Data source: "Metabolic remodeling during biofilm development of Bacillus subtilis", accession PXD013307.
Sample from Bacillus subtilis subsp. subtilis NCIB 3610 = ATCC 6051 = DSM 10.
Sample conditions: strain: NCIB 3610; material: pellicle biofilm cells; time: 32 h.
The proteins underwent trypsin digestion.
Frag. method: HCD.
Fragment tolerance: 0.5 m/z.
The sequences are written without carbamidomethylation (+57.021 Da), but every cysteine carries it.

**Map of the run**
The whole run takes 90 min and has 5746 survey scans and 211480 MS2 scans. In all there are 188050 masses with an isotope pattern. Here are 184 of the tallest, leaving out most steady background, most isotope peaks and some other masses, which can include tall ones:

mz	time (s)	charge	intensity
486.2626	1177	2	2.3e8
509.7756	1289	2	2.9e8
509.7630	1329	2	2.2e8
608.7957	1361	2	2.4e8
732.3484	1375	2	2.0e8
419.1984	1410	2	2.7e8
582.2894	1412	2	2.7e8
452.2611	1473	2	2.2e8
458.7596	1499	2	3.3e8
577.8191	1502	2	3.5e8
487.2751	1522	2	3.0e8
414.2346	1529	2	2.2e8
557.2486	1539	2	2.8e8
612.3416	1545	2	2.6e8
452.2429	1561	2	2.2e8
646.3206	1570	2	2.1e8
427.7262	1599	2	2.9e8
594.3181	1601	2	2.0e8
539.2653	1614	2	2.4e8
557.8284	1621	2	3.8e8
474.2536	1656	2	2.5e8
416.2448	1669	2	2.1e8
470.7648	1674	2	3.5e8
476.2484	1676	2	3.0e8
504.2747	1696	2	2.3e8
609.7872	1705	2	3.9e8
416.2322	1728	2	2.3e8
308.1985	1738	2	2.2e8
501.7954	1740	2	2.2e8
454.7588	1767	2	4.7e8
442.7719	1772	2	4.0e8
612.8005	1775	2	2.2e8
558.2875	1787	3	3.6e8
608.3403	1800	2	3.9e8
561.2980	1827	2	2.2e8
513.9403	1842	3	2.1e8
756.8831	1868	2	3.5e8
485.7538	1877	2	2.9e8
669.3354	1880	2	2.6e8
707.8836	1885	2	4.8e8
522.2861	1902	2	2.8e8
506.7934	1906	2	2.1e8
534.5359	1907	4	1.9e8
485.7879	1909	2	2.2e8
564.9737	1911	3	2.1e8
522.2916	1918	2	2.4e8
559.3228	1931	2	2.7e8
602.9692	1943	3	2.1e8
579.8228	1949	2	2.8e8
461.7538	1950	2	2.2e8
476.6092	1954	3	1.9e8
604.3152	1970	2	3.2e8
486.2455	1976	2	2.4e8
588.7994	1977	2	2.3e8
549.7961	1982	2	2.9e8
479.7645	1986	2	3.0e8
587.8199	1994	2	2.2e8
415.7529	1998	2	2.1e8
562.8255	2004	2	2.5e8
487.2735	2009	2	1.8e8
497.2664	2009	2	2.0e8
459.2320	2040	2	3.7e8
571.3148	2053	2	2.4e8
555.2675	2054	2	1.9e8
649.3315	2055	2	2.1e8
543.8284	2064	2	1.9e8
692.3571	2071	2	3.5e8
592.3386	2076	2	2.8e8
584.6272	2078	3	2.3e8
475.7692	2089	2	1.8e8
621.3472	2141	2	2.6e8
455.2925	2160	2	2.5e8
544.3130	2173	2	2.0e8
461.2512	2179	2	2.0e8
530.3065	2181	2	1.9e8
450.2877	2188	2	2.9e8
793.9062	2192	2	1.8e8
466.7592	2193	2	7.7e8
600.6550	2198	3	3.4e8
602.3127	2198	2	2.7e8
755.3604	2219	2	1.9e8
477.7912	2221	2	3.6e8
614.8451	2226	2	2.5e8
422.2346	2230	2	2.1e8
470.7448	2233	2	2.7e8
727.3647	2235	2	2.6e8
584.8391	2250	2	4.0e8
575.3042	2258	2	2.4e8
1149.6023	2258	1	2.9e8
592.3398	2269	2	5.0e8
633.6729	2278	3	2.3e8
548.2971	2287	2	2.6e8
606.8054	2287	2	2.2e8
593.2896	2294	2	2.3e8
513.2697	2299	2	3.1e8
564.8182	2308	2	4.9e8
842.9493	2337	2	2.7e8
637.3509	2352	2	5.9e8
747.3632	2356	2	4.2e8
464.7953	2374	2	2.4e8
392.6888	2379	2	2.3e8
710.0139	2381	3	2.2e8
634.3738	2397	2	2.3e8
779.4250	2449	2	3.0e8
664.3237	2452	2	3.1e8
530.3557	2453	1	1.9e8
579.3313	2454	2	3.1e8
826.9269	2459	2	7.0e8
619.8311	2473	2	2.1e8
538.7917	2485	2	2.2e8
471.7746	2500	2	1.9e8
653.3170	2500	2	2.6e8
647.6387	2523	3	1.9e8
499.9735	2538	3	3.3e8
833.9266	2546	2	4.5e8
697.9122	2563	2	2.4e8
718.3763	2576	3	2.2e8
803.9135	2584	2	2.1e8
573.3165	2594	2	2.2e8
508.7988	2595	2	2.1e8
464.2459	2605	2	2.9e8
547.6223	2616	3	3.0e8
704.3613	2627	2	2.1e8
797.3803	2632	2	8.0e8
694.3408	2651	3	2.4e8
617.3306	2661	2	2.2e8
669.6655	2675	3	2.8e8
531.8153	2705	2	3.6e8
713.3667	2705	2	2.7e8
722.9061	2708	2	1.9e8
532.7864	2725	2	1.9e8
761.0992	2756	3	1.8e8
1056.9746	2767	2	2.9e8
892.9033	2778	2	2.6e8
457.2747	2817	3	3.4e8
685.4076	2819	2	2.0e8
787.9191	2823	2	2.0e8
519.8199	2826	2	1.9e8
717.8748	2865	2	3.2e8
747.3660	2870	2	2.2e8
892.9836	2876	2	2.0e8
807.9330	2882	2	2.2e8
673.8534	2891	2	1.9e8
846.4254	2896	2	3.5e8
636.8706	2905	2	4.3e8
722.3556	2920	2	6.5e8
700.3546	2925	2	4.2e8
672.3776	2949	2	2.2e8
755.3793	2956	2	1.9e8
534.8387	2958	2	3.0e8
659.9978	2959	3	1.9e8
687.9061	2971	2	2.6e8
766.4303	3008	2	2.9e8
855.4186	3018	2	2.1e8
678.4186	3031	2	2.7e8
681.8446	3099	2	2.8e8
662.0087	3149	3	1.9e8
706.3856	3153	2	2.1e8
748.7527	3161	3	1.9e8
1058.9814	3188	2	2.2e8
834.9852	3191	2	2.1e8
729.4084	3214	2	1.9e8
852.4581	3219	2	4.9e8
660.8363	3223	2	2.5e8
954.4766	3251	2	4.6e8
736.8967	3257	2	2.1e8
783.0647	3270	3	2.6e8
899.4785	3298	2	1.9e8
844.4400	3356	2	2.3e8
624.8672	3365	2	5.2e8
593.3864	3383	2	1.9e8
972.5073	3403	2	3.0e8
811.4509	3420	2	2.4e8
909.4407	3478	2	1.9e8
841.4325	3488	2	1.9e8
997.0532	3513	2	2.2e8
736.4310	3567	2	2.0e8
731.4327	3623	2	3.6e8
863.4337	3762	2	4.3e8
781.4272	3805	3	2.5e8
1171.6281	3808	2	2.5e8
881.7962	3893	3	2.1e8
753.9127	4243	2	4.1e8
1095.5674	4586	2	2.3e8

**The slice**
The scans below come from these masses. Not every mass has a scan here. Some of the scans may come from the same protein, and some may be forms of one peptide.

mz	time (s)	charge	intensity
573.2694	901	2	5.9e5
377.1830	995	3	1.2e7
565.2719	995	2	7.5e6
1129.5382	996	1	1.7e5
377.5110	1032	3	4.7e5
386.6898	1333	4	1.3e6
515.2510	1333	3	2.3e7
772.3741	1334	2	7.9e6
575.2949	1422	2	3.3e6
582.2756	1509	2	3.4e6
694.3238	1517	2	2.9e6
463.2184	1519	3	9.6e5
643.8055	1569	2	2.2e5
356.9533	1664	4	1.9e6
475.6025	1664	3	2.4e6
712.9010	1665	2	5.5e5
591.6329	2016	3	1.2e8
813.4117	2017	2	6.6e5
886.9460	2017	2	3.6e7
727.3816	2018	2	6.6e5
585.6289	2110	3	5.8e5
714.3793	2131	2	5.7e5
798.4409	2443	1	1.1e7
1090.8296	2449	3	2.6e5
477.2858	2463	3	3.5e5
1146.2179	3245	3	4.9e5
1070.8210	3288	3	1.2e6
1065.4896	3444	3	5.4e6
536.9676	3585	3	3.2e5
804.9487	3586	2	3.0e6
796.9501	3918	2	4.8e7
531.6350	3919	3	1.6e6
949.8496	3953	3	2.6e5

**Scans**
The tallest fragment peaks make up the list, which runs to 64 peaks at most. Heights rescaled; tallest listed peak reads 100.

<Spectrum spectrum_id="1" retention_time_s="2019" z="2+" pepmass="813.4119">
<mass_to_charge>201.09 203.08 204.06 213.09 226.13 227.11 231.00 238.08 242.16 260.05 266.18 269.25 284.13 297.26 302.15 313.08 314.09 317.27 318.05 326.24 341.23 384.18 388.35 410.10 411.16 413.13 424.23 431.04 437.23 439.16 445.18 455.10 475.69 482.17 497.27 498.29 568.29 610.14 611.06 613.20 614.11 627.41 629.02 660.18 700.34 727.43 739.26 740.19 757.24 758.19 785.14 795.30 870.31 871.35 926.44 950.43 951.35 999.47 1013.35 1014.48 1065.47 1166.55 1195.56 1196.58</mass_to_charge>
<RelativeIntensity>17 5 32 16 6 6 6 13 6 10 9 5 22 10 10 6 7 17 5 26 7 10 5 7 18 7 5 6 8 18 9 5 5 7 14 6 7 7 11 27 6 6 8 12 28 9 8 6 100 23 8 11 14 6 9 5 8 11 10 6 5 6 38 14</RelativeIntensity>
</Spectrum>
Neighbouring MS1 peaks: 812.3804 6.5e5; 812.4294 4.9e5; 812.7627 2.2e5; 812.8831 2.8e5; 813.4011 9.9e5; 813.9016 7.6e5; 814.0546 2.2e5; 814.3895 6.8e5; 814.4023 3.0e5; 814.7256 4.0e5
Ion assignments: y2 +GK 204.06; y3 +I 317.27; y5 +GA 445.18; y7 +PA 613.20; y8 +S 700.34; y10 +HI 950.43; y10^2 475.69; y11 +D 1065.47; y12 +T 1166.55; y15^2 +SVT 727.43; b3 +GDS 260.05; b9 926.44; b10 +S 1013.35; b3-18 242.16; b4-18 341.23; b8-18 795.30; y7 M+1 614.11; b10 M+1 1014.48
Potential peptides: {"GDSVTTDHISPAGAIGK": 0.99}
Source protein: Aconitate hydratase A (citB, P09339)

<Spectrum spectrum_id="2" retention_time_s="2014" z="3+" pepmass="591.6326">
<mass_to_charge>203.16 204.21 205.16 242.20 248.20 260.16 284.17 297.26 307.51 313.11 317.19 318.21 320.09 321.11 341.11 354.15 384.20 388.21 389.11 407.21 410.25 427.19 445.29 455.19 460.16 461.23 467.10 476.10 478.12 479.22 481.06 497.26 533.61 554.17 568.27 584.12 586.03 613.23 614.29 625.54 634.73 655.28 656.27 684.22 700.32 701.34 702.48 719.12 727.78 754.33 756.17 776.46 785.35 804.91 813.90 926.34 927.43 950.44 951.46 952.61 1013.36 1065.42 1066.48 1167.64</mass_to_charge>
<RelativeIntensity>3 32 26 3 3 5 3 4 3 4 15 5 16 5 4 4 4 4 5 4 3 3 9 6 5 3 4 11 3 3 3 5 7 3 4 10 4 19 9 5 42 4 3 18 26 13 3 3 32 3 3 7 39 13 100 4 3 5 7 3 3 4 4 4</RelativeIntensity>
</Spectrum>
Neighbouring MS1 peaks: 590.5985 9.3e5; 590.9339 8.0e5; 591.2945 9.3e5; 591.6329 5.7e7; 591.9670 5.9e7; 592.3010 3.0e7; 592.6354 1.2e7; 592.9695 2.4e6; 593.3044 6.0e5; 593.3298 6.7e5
Against scan 1, this peptide measures about 147.07 Da heavier. The two peak together, so the shorter may have broken off the longer in the ion source. Recurring here: that scan's y3, y5, y7, y8, y10, y10^2, y11 and y15^2.
Ion assignments: y2 +GK 204.21; y3 +I 317.19; y4 +A 388.21; y5 +G 445.29; y7 +PA 613.23; y8 +S 700.32; y10 +HI 950.44; y10^2 476.10; y11 +D 1065.42; y12^2 +T 584.12; y13^2 +T 634.73; y15^2 +SV 727.78; b3 +FGD 320.09; b4-18 389.11; y14^2 or b14-18^2 684.22; b16^2 or y16^2 785.35; b17^2 or y17^2 813.90; y7 M+1 614.29; y8 M+1 701.34
Potential peptides: {"FGDSVTTDHISPAGAIGK": 0.99}
Source protein: Aconitate hydratase A (citB, P09339)

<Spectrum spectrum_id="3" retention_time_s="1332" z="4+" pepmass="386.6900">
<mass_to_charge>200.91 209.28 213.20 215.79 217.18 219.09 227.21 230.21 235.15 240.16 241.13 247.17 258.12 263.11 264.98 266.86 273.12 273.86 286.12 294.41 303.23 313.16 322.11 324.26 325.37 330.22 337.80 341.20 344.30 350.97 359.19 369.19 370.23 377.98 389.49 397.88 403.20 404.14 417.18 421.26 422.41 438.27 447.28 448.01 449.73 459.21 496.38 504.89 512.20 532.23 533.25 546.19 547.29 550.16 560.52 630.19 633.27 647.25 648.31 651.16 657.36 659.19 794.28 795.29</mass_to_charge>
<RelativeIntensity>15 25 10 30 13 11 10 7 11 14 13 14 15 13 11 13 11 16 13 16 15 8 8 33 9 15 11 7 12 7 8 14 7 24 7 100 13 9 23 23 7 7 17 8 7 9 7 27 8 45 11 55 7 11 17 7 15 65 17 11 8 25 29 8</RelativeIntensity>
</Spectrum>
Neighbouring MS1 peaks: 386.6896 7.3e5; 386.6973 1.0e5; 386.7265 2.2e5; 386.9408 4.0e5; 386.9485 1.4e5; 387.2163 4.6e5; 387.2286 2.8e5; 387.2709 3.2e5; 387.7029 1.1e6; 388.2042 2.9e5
Ion assignments: y2 +KR 303.23; y3 +N 417.18; y3^2 209.28; y4 +D 532.23; y5 +D 647.25; y5^2 324.26; y6 +F 794.28; y6^2 397.88; y7^2 +V 447.28; b2 +KE 258.12; b4 +YE 550.16; b5 +T 651.16; y2-17 286.12; y5-17 630.19; y7-18^2 438.27; b3-18 403.20; b5-18 633.27; a2 230.21; y4 M+1 533.25; y5 M+1 648.31; y6 M+1 795.29
Potential peptides: {"KEYETVFDDNKR": 0.99}
Source protein: Aconitate hydratase A (citB, P09339)

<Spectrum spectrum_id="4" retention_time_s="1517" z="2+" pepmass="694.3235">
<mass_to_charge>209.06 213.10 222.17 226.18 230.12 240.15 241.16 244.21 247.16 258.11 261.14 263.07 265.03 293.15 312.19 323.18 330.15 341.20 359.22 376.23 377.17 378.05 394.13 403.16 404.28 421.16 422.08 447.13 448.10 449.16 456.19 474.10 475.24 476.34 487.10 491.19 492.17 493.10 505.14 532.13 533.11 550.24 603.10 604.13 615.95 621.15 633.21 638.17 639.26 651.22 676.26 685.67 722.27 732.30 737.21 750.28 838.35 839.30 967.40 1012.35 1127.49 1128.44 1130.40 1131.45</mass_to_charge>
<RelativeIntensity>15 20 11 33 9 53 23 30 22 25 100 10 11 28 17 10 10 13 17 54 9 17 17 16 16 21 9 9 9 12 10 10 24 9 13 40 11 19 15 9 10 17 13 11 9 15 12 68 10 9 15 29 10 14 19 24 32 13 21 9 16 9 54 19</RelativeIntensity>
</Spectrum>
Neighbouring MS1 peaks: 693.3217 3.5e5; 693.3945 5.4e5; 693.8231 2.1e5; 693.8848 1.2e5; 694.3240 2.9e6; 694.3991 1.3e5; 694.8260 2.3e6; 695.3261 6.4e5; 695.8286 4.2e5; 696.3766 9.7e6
Against scan 3, the neutral mass is about 156.10 Da lighter. Recurring here: that scan's b2, b4 and b5. Moved by the same mass: that scan's y3 to 261.14 (y2 here), y4 to 376.23 (y3 here), y5 to 491.19 (y4 here), y6 to 638.17 (y5 here).
Ion assignments: y2 +NK 261.14; y3 +D 376.23; y4 +D 491.19; y5 +F 638.17; y6 +V 737.21; y7 +T 838.35; y8 +E 967.40; y9 +Y 1130.40; b2 +KE 258.11; b3 +Y 421.16; b4 +E 550.24; b5 +T 651.22; b6 +V 750.28; b8 +FD 1012.35; b9 +D 1127.49; y4-17 474.10; b2-18 240.15; b3-18 403.16; b4-18 532.13; b4-17 533.11; b5-18 633.21; b6-18 732.30; a2 230.12; y3 M+1 377.17; y4 M+1 492.17; y5 M+1 639.26; y7 M+1 839.30; b9 M+1 1128.44; y9 M+1 1131.45
Potential peptides: {"KEYETVFDDNK": 0.99}
Source protein: Aconitate hydratase A (citB, P09339)

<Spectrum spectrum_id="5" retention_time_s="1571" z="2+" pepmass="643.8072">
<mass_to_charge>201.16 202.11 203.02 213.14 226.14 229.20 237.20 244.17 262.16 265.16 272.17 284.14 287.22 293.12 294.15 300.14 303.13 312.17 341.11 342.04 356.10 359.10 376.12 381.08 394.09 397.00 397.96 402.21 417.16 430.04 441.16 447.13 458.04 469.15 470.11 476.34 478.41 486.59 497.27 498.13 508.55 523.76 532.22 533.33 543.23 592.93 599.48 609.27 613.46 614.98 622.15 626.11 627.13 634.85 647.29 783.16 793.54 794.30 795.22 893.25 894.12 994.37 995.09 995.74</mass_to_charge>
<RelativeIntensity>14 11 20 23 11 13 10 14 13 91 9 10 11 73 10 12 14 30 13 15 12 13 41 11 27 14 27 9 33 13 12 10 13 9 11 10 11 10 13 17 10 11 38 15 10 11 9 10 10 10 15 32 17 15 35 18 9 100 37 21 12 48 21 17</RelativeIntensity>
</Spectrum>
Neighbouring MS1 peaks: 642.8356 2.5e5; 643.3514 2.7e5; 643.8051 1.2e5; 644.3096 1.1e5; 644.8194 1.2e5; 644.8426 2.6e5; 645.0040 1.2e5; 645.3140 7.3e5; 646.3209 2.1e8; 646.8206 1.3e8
Against scan 3, this peptide measures about 257.13 Da lighter. Shared peaks include scan 3's y2, y3, y4, y5, y6 and y7^2. Shifted by that mass: scan 3's b4 to 293.12 (b2 here), b5 to 394.09 (b3 here).
Ion assignments: y2 +KR 303.13; y3 +N 417.16; y4 +D 532.22; y5 +D 647.29; y6 +F 794.30; y7 +V 893.25; y7^2 447.13; y8 +T 994.37; b2 +YE 293.12; b3 +T 394.09; b3-18 376.12; b5-18 622.15; a2 265.16; prec-18^2 634.85; y4 M+1 533.33; y6 M+1 795.22; y7 M+1 894.12
Potential peptides: {"YETVFDDNKR": 0.99}
Source protein: Aconitate hydratase A (citB, P09339)

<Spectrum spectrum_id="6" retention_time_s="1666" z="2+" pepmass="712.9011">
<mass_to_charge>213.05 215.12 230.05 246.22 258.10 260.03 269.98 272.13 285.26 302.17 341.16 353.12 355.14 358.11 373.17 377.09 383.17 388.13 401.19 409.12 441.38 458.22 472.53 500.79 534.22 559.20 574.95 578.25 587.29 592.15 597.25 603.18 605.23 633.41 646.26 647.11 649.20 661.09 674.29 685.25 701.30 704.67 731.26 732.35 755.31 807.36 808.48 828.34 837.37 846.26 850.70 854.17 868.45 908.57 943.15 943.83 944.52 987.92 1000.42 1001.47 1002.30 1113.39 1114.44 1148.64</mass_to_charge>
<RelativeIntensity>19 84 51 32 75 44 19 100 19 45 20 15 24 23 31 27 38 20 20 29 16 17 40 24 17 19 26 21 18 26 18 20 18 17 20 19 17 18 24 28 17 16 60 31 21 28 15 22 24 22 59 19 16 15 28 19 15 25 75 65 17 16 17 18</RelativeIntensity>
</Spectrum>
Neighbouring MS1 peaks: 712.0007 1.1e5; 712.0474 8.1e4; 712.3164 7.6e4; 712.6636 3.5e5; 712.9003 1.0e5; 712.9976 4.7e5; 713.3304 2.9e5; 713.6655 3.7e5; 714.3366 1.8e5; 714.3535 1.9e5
Ion assignments: y2 +VK 246.22; y3 +H 383.17; y5 +TL 597.25; y7 +PI 807.36; y8 +T 908.57; b2 +MK 260.03; b3 +Q 388.13; b7 828.34; y7 M+1 808.48
Potential peptides: {"MKQETPITLHVK": 0.90}
Source protein: Uncharacterized beta-barrel protein YwiB (ywiB, O07624)

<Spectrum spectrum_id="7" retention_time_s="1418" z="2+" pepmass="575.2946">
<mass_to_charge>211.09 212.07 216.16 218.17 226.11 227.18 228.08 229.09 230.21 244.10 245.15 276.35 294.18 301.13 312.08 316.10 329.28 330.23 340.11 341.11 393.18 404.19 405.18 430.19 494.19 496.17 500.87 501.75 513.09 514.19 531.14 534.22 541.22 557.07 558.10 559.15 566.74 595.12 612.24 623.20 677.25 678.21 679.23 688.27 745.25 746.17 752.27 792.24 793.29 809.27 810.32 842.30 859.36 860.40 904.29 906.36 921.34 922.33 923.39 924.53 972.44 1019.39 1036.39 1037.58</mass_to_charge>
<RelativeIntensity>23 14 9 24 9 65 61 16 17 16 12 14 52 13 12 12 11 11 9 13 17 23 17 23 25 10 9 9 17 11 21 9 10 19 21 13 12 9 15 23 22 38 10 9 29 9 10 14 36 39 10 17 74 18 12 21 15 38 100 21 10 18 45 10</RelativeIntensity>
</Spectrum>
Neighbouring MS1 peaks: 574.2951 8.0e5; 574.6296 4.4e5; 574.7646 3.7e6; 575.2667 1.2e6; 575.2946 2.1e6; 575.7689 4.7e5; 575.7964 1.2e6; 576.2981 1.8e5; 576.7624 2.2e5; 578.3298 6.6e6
Ion assignments: y2 +M[Oxidation]K 294.18; y3 +V 393.18; y4 +T 494.19; y5 +E 623.20; y5^2 312.08; y6 +E 752.27; y7 +G 809.27; y8 +N 923.39; y9 +L 1036.39; b2 +LL 227.18; b3 +N 341.11; y7-17 792.24; y8-17 906.36; y9-17 1019.39; y7 M+1 810.32; y8 M+1 924.53; y9 M+1 1037.58
Potential peptides: {"LLNGEETVM[Oxidation]K": 0.99}
Source protein: Aconitate hydratase A (citB, P09339)

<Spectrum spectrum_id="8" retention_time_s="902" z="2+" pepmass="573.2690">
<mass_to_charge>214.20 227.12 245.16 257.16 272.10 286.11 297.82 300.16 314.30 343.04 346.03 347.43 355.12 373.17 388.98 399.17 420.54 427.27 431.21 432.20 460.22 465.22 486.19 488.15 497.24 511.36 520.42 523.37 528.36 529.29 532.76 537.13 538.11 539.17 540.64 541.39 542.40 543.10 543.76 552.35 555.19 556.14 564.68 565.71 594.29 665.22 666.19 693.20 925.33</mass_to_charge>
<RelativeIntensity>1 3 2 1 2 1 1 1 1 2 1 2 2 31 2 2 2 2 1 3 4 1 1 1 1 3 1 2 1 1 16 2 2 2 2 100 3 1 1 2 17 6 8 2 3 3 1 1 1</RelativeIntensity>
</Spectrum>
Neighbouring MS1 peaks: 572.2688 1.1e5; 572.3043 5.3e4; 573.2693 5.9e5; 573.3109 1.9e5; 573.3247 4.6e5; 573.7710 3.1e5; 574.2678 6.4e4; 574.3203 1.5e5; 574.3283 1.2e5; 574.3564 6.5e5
Ion assignments: b5 594.29
Potential peptides: {"RGNHEVM[Oxidation]MR": 0.65, "RGNHEVMM[Oxidation]R": 0.25}
Localization is not certain.
Source protein: Aconitate hydratase A (citB, P09339)

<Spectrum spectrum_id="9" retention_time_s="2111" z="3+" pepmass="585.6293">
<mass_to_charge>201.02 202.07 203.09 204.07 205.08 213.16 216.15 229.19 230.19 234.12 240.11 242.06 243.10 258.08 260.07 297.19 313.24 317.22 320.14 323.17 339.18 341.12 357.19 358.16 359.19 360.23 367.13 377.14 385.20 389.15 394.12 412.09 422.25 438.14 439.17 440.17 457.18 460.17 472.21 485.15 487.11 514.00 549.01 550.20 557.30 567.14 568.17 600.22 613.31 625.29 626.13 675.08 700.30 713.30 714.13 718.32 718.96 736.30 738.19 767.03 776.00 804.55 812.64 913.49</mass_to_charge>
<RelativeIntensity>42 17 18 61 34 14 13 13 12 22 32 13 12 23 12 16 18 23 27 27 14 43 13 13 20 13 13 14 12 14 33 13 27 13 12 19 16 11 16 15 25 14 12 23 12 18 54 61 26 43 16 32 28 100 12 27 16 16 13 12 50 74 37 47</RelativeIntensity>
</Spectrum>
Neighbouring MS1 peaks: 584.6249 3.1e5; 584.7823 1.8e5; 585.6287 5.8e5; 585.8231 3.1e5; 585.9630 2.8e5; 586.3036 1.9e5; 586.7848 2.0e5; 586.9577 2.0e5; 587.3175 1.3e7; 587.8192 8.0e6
Ion assignments: y2 +GK 204.07; y3 +I 317.22; y7 613.31; y8 +S 700.30; y13^2 625.29; y14^2 +V 675.08; y15^2 +S 718.32; y16^2 +D 776.00; y17^2 +G 804.55; b3 +FGD 320.14; b4-18 389.15
Potential peptides: {"FGDSVTT[Dehydrated]DHISPAGAIGK": 0.35, "FGDSVT[Dehydrated]TDHISPAGAIGK": 0.30, "FGDSVTTD[Dehydrated]HISPAGAIGK": 0.20}
Localization is not certain.
Source protein: Aconitate hydratase A (citB, P09339)

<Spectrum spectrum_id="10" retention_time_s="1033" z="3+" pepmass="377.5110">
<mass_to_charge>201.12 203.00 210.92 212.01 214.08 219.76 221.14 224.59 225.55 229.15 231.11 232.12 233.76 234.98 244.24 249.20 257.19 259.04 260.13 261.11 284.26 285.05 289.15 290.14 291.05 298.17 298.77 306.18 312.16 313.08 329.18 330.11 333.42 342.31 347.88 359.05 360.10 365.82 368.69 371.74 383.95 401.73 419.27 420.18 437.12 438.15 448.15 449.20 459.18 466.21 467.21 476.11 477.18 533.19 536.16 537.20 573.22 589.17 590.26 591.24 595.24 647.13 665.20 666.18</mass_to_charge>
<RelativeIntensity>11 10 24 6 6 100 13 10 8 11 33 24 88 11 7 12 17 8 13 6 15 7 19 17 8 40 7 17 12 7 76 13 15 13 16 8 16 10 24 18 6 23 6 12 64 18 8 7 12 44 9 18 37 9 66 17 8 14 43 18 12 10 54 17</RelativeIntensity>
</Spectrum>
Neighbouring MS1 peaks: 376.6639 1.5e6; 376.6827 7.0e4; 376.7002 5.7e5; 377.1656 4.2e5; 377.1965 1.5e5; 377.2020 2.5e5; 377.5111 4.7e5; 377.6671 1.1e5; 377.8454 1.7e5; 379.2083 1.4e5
Ion assignments: y2 +MR 306.18; y3 +M 437.12; y4 +V 536.16; y5 +E 665.20; y5^2 333.42; y6^2 +H 401.73; y7^2 +N[Deamidated] 459.18; b2 +RG 214.08; b3 +N[Deamidated] 329.18; b4 +H 466.21; b4^2 233.76; b5 +E 595.24; b5^2 298.17; b6^2 +V 347.88; y3-18 419.27; prec-18^3 371.74; y3 M+1 438.15; b4 M+1 467.21; y4 M+1 537.20; y5 M+1 666.18
Potential peptides: {"RGN[Deamidated]HEVMMR": 0.98}
Source protein: Aconitate hydratase A (citB, P09339)

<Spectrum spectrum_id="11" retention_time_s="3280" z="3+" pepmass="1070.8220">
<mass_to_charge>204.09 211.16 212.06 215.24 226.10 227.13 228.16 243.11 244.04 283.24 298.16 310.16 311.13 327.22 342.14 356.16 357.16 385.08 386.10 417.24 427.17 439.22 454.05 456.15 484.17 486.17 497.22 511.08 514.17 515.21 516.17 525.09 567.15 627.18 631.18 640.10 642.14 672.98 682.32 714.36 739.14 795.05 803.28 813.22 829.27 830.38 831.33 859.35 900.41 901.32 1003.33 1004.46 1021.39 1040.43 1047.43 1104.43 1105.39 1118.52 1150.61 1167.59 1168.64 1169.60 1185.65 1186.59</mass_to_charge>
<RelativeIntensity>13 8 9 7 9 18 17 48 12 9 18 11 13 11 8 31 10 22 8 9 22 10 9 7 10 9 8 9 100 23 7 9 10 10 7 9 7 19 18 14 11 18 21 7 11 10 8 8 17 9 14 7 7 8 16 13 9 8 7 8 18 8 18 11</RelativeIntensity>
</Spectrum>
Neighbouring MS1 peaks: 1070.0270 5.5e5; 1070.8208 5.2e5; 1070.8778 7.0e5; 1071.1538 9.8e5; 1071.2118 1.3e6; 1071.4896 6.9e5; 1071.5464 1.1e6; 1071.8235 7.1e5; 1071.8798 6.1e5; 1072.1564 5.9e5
Ion assignments: y3 +CM[Oxidation]K 454.05; y4 +A 525.09; y5 +D 640.10; y6 +Y 803.28; y8 +SI 1003.33; y9 +T 1104.43; b2 +NQ 243.11; b3 +I 356.16; b4 +A 427.17; b7 +PGT 682.32; b2-17 226.10; b3 M+1 357.16; y9 M+1 1105.39
Potential peptides: {"NQIAPGTEGGFTTYWPTGEVTSIYDACM[Oxidation]K": 0.90}
Source protein: Aconitate hydratase A (citB, P09339)

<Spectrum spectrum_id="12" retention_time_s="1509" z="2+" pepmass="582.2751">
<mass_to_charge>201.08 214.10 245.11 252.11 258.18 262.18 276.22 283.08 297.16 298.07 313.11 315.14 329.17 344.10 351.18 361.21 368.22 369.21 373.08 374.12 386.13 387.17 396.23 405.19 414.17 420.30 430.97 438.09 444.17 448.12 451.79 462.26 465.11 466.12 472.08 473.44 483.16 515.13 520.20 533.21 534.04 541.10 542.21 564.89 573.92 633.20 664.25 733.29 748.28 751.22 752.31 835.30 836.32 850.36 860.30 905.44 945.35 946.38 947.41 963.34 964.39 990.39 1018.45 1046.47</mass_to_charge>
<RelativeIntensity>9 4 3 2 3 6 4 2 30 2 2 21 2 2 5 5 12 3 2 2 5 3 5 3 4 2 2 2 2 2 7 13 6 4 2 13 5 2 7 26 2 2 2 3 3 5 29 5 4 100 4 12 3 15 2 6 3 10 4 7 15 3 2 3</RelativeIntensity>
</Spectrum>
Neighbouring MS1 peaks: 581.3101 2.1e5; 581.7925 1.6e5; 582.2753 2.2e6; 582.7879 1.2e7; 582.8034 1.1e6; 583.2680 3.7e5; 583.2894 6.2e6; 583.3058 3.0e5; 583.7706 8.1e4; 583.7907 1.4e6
Ion assignments: y2 +EK 276.22; y3 +E 405.19; y4 +D 520.20; y5 +L 633.20; y6 +D 748.28; y7 +S 835.30; y8 +Q 963.34; b2 +SI 201.08; b3 +Q 329.17; y2-18 258.18; y8-18 945.35; y8-17 946.38; y8-18^2 473.44; y7 M+1 836.32; y8-17 M+1 947.41
Potential peptides: {"SIQSDLDEEK": 0.90}
Source protein: Uncharacterized beta-barrel protein YwiB (ywiB, O07624)

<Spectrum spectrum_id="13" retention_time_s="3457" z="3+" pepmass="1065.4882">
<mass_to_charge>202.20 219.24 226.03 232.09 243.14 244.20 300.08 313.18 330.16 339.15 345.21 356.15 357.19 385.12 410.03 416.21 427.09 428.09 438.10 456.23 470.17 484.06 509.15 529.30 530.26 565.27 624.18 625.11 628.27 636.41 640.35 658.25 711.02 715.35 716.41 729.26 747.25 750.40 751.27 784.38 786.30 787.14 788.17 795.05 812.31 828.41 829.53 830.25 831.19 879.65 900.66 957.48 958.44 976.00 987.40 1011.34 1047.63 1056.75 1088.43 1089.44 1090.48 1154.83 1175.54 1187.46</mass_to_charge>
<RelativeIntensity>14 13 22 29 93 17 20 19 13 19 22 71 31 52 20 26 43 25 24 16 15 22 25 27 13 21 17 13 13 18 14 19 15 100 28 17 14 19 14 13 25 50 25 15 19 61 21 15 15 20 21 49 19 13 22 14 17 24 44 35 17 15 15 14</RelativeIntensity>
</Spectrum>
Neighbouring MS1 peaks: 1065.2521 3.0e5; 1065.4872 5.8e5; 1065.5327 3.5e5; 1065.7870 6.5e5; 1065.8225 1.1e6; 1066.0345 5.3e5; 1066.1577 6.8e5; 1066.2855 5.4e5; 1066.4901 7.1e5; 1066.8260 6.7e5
Compared with scan 11, this peptide measures about 16.00 Da lighter. The peaks in common include scan 11's b2, b3 and b4. Shifted by that mass: scan 11's y3 to 438.10, y4 to 509.15, y5 to 624.18, y6 to 787.14, y8 to 987.40.
Ion assignments: y3 +CMK 438.10; y4 +A 509.15; y5 +D 624.18; y6 +Y 787.14; y8 +SI 987.40; y9 +T 1088.43; y10 +V 1187.46; y14^2 786.30; y15^2 +W 879.65; y17^2 +TY 1011.34; b2 +NQ 243.14; b3 +I 356.15; b4 +A 427.09; b15^2 812.31; b2-17 226.03; b3-17 339.15; y6 M+1 788.17; y9 M+1 1089.44
Potential peptides: {"NQIAPGTEGGFTTYWPTGEVTSIYDACMK": 0.99}
Source protein: Aconitate hydratase A (citB, P09339)

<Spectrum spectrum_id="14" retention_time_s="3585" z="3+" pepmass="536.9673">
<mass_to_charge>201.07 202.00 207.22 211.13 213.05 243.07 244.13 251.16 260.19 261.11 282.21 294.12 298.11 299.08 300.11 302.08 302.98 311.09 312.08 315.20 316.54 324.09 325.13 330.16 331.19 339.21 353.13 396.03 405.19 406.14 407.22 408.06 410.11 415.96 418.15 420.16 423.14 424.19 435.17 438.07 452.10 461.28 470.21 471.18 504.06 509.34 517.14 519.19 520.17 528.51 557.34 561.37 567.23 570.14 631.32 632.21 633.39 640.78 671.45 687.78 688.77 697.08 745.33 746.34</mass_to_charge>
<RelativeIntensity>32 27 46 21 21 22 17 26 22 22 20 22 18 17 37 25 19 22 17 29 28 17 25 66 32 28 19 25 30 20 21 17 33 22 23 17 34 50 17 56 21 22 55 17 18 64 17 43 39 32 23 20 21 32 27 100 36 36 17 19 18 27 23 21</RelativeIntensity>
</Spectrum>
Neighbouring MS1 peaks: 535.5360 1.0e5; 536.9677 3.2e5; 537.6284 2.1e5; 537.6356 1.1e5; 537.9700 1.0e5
Ion assignments: y2 +FK 294.12; y5 +PLQ 632.21; y6 +L 745.33; y7^2 +V 423.14; b3 +SNL 315.20; b5 +VF 561.37; b3-17 298.11; y5 M+1 633.39
Potential peptides: {"SNLVFM[Oxidation]GVLPLQFK": 0.98}
Source protein: Aconitate hydratase A (citB, P09339)

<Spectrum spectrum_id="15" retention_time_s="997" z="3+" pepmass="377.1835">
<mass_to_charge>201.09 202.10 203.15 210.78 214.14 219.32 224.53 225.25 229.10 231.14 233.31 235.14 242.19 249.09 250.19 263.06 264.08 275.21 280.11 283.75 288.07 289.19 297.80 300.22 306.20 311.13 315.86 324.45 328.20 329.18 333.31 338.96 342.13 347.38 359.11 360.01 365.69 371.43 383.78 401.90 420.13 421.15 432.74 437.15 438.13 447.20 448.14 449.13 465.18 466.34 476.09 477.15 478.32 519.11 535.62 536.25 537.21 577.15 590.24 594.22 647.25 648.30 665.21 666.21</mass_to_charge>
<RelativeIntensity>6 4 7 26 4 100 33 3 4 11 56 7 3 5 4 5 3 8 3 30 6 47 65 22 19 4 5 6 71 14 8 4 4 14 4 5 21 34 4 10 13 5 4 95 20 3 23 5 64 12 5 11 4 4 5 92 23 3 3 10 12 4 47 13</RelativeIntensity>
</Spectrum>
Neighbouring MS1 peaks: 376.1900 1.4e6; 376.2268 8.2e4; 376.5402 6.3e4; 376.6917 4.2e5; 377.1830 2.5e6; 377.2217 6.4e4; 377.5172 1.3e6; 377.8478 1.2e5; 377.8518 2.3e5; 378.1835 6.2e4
Against scan 10, the neutral mass is about 0.98 Da lighter. Shared peaks include that scan's b2, b4^2, b5^2, y2, y3, y4, y5 and y6^2.
Ion assignments: y2 +MR 306.20; y3 +M 437.15; y3^2 219.32; y4 +V 536.25; y5 +E 665.21; y6^2 +H 401.90; b2 +RG 214.14; b3 +N 328.20; b4 +H 465.18; b4^2 233.31; b5 +E 594.22; b5^2 297.80; b6^2 +V 347.38; y3-17 420.13; y5-18 647.25; b3-17 311.13; b4-18 447.20; b4-17 448.14; a3 or y7-18^3 300.22; prec-18^3 371.43; y3-17 M+1 421.15; y3 M+1 438.13; b4-17 M+1 449.13; b4 M+1 466.34; y4 M+1 537.21; y5 M+1 666.21
Potential peptides: {"RGNHEVMMR": 0.99}
Source protein: Aconitate hydratase A (citB, P09339)

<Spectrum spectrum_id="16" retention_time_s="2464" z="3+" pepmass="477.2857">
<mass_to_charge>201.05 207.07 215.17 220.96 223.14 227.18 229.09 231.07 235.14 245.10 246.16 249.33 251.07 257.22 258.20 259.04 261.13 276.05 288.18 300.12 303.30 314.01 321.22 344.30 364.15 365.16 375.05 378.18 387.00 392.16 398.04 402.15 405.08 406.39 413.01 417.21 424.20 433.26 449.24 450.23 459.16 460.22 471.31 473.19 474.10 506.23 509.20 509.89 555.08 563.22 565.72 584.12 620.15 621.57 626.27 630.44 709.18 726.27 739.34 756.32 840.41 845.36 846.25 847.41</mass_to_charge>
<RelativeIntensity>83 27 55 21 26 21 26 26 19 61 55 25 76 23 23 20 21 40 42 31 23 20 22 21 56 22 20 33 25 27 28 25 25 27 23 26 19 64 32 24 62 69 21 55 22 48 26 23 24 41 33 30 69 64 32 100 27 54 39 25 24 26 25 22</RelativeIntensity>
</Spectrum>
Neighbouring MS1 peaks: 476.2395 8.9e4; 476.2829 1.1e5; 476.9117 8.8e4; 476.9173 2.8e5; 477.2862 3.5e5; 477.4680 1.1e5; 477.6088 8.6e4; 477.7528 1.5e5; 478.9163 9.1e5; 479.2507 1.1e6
Ion assignments: y5 620.15; y7^2 +KV 424.20; y9^2 +GL 509.20; y10^2 +L 565.72; y11^2 +E 630.44; b3 +AVE 300.12; y2-17 229.09; y3-17 392.16; prec-18^3 471.31
Potential peptides: {"AVELGLKVPNYVK": 0.98}
Source protein: Aconitate hydratase A (citB, P09339)

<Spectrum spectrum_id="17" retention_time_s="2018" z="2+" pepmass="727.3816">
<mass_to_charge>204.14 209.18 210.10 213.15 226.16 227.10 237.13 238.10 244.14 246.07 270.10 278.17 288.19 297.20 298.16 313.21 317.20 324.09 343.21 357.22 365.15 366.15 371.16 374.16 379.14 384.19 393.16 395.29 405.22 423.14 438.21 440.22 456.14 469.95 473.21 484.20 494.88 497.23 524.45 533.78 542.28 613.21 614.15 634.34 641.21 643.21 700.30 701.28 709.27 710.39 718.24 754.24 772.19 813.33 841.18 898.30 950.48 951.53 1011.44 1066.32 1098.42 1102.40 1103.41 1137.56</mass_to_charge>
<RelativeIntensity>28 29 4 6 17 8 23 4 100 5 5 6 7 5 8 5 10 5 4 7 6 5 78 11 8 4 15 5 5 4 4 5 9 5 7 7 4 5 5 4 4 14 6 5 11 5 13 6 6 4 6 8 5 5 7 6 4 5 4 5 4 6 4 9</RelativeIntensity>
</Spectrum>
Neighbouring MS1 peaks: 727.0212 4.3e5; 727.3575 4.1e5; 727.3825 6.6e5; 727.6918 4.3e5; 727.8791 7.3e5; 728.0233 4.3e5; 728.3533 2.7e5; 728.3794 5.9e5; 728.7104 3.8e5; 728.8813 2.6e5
Relative to scan 1, the neutral mass is about 172.06 Da lighter. Shared peaks include that scan's y2, y3, y8 and y10. Moved by the same mass: scan 1's b9 to 754.24 (b7 here), b10 to 841.18 (b8 here).
Ion assignments: y2 +GK 204.14; y3 +I 317.20; y8 700.30; y10 +HI 950.48; b3 +SVT 288.19; b6 +TDH 641.21; b7 +I 754.24; b8 +S 841.18; b11 +PAG 1066.32; b12 +A 1137.56; b3-18 270.10; b4-18 371.16; y7 or a6 613.21; y8 M+1 701.28
Potential peptides: {"SVTTDHISPAGAIGK": 0.90}
Source protein: Aconitate hydratase A (citB, P09339)

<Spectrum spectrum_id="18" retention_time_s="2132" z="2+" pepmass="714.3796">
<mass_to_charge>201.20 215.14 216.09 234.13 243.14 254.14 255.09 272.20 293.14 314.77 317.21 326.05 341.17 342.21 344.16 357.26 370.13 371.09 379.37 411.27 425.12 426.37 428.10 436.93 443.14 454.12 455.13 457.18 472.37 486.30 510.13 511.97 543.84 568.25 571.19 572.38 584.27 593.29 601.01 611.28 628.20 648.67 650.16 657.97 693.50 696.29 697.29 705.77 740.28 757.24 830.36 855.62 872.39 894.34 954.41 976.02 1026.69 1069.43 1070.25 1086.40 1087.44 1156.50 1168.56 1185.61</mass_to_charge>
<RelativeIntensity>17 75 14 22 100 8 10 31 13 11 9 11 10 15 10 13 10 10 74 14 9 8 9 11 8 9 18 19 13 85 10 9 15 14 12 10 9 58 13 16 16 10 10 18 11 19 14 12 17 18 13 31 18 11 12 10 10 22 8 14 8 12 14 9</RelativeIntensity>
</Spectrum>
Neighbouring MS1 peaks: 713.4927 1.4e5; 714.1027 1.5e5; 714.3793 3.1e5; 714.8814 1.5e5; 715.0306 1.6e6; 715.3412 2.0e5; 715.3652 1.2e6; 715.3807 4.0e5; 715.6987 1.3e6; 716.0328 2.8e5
Ion assignments: y2 +PR 272.20; y3 +R 428.10; y5 +TV 628.20; y6 +E 757.24; y6^2 379.37; y7 +D 872.39; y7^2 436.93; y8^2 +V 486.30; y9 +D 1086.40; y9^2 543.84; y10 +V 1185.61; y10^2 593.29; y11^2 +E 657.97; b2 +IE 243.14; b3 +V 342.21; b4 +D 457.18; b10 1156.50; y2-18 254.14; y2-17 255.09; y3-17 411.27; y5-17 611.28; y8-17 954.41; y9-17 1069.43; y10-17 1168.56; a2 215.14; y9-17 M+1 1070.25; y9 M+1 1087.44
Potential peptides: {"IEVDVDETVRPR": 0.99}
Source protein: Aconitate hydratase A (citB, P09339)

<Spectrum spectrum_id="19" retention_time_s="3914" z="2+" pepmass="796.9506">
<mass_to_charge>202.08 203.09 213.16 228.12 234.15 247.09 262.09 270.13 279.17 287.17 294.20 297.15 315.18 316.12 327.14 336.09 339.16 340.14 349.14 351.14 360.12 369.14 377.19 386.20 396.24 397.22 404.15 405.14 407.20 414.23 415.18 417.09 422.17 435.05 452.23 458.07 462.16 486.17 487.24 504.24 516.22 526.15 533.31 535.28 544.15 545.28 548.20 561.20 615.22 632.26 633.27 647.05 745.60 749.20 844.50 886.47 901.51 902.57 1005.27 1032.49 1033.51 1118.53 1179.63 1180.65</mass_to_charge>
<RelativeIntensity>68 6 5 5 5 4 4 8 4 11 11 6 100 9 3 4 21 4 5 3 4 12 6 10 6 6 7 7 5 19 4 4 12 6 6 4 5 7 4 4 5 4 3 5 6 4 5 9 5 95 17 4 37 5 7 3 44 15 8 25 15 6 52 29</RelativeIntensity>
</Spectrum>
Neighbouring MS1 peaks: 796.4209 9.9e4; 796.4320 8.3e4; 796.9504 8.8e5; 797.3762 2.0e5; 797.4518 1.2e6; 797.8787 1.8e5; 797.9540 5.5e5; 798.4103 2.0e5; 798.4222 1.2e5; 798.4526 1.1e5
Relative to scan 14, this peptide measures about 15.99 Da lighter. Recurring here: that scan's b3, b5, y2, y5 and y6.
Ion assignments: y2 +FK 294.20; y3 +Q 422.17; y4 +L 535.28; y5 +P 632.26; y6 +L 745.60; y7 +V 844.50; y8 +G 901.51; y9 +M 1032.49; y10 +F 1179.63; b2 +SN 202.08; b3 +L 315.18; b4 +V 414.23; b5 +F 561.20; b7 +MG 749.20; y3-18 404.15; y3-17 405.14; b3-18 297.15; b4-18 396.24; b4-17 397.22; a3 287.17; a4 386.20; a5 533.31; b4 M+1 415.18; y5 M+1 633.27; y8 M+1 902.57; y9 M+1 1033.51; y10 M+1 1180.65
Potential peptides: {"SNLVFMGVLPLQFK": 0.99}
Source protein: Aconitate hydratase A (citB, P09339)

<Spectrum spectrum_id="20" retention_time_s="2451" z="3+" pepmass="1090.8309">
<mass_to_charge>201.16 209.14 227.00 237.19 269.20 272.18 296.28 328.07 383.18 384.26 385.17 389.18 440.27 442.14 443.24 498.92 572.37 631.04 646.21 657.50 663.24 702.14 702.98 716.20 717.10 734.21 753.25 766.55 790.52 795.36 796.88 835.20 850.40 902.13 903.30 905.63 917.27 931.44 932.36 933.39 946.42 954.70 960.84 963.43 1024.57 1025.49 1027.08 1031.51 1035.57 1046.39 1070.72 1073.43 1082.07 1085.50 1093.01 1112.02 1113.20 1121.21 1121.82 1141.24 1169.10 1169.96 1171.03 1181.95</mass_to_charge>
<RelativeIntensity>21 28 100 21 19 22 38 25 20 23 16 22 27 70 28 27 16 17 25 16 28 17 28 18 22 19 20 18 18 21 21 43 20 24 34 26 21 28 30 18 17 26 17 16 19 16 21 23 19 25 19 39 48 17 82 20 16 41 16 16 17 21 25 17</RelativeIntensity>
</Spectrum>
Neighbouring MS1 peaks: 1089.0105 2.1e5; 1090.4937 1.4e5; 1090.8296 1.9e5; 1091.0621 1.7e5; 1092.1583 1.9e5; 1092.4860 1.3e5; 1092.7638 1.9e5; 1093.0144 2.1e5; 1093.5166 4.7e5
Ion assignments: y2 +HA 227.00; y3 +T 328.07; y5 +GG 442.14; y7 +YE 734.21; y8 +T 835.20; y21^2 1169.96; b2 +IS 201.16; b6 663.24; b8 +MH 931.44; y7-18 or y13^2 716.20; y5 M+1 443.24
Potential peptides: {"ISIAYDMHVGDEQEHLHNMTITYEGGTHA as its M+1 isotope": 0.85}
Source protein: Uncharacterized beta-barrel protein YwiB (ywiB, O07624)

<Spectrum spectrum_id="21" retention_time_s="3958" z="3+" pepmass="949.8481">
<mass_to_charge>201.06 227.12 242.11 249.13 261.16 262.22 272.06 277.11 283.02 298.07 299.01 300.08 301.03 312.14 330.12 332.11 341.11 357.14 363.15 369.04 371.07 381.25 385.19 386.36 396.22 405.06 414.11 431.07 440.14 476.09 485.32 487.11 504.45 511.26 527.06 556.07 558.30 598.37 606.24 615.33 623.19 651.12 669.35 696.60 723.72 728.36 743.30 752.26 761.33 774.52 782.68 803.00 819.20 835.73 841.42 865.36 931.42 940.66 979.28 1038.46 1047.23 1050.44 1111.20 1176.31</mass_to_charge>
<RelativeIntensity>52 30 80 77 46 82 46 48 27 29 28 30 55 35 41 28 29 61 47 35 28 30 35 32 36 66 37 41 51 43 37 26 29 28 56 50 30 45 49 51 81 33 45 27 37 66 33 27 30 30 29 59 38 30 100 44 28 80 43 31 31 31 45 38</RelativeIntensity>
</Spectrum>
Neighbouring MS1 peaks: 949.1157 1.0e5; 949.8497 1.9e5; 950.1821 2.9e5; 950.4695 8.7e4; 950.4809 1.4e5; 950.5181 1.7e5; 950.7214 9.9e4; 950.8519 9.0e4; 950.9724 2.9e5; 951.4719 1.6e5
Ion assignments: y5 487.11; y6 +A 558.30; y7 +G 615.33; y8 +I 728.36; y9 +L 841.42; y10 +V 940.66; y15^2 752.26; b5 414.11; b7 +IA 598.37; b8 +A 669.35; b15^2 723.72; y3-17 or b7^2 300.08
Potential peptides: {"TGAIAIAAITSCTNTSNPYVLIGAGLVAK": 0.90}
Source protein: Aconitate hydratase A (citB, P09339)

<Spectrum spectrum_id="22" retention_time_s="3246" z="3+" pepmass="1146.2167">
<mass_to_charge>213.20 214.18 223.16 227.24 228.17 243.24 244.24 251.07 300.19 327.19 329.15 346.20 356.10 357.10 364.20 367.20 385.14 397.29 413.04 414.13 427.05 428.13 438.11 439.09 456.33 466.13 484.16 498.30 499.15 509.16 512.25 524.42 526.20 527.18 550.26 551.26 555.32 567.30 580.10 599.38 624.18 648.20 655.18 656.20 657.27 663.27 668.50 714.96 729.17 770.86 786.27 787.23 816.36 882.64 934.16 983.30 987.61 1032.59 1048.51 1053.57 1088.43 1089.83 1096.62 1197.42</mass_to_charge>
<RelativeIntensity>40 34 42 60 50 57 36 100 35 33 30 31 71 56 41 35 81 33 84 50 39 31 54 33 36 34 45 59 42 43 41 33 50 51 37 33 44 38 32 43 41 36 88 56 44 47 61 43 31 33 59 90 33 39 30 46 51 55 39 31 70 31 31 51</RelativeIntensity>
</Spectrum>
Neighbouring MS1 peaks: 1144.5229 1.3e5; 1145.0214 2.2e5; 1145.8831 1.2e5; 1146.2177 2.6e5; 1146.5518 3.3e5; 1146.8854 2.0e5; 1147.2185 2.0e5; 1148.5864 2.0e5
Ion assignments: y3 +CMK 438.11; y4 +A 509.16; y5 +D 624.18; y6 +Y 787.23; y8 +SI 987.61; y9 +T 1088.43; b3 +IKN 356.10; b4 +Q 484.16; b6 +IA 668.50
Potential peptides: {"IKNQIAPGTEGGFTTYWPTGEVTSIYDACMK as its M+1 isotope": 0.90}
Source protein: Aconitate hydratase A (citB, P09339)

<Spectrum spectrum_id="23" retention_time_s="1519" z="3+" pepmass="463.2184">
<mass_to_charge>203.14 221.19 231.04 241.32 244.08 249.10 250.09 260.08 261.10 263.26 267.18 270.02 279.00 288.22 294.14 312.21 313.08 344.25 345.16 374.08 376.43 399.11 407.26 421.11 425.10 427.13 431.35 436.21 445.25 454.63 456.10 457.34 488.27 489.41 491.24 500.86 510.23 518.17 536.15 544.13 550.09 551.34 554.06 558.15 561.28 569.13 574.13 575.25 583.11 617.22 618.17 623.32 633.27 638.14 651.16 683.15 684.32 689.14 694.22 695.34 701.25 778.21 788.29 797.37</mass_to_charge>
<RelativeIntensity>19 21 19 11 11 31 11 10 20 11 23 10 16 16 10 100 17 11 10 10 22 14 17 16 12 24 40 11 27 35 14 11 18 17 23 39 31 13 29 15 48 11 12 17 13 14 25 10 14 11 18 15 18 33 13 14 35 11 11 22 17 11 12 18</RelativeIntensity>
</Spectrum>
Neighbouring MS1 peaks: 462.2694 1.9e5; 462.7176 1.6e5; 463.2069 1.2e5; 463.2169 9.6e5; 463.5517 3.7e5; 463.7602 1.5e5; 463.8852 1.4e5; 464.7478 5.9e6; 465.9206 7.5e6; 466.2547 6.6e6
Same neutral mass as scan 4, in a different charge state and at about the same time. Shared peaks include that scan's b3, b4, b5, y2, y4 and y5.
Ion assignments: y2 +NK 261.10; y4 +DD 491.24; y5 +F 638.14; b3 +KEY 421.11; b4 +E 550.09; b5 +T 651.16
Potential peptides: {"KEYETVFDDNK": 0.99}
Source protein: Aconitate hydratase A (citB, P09339)

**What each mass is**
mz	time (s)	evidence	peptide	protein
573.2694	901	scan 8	RGNHEVM[Oxidation]MR (site uncertain)	citB
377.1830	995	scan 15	RGNHEVMMR	citB
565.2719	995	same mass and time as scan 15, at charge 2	RGNHEVMMR	citB
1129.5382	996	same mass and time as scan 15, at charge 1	RGNHEVMMR	citB
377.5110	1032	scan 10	RGN[Deamidated]HEVMMR	citB
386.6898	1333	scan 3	KEYETVFDDNKR	citB
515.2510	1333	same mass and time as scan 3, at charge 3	KEYETVFDDNKR	citB
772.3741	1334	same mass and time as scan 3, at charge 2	KEYETVFDDNKR	citB
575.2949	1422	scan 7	LLNGEETVM[Oxidation]K	citB
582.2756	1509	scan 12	SIQSDLDEEK	ywiB
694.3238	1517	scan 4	KEYETVFDDNK	citB
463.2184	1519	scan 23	KEYETVFDDNK	citB
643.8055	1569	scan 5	YETVFDDNKR	citB
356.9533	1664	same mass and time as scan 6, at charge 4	MKQETPITLHVK	ywiB
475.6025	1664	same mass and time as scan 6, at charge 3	MKQETPITLHVK	ywiB
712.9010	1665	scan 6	MKQETPITLHVK	ywiB
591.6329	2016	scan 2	FGDSVTTDHISPAGAIGK	citB
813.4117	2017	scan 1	GDSVTTDHISPAGAIGK	citB
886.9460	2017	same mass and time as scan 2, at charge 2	FGDSVTTDHISPAGAIGK	citB
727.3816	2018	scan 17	SVTTDHISPAGAIGK	citB
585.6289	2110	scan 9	FGDSVTT[Dehydrated]DHISPAGAIGK (site uncertain)	citB
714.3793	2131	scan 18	IEVDVDETVRPR	citB
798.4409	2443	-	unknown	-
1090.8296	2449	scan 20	ISIAYDMHVGDEQEHLHNMTITYEGGTHA as its M+1 isotope	ywiB
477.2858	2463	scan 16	AVELGLKVPNYVK	citB
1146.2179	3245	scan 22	IKNQIAPGTEGGFTTYWPTGEVTSIYDACMK as its M+1 isotope	citB
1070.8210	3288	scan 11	NQIAPGTEGGFTTYWPTGEVTSIYDACM[Oxidation]K	citB
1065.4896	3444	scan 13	NQIAPGTEGGFTTYWPTGEVTSIYDACMK	citB
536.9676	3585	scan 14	SNLVFM[Oxidation]GVLPLQFK	citB
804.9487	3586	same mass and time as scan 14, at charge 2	SNLVFM[Oxidation]GVLPLQFK	citB
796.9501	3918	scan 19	SNLVFMGVLPLQFK	citB
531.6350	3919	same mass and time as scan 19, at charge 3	SNLVFMGVLPLQFK	citB
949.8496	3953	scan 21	TGAIAIAAITSCTNTSNPYVLIGAGLVAK	citB

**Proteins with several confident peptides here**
- Scans 1, 2, 3, 4, 5, 7, 8, 9, 10, 11, 13, 14, 15, 16, 17, 18, 19, 21, 22 and 23: 14 peptides of Aconitate hydratase A (citB, P09339). These scans cover residues 429-467, 469-481, 624-635, 684-701, 726-734, 742-772, 820-833 and 849-860 of its 909 residues.
- Scans 6, 12 and 20: 3 peptides of Uncharacterized beta-barrel protein YwiB (ywiB, O07624). These scans cover residues 1-12, 102-111 and 114-142 of its 142 residues.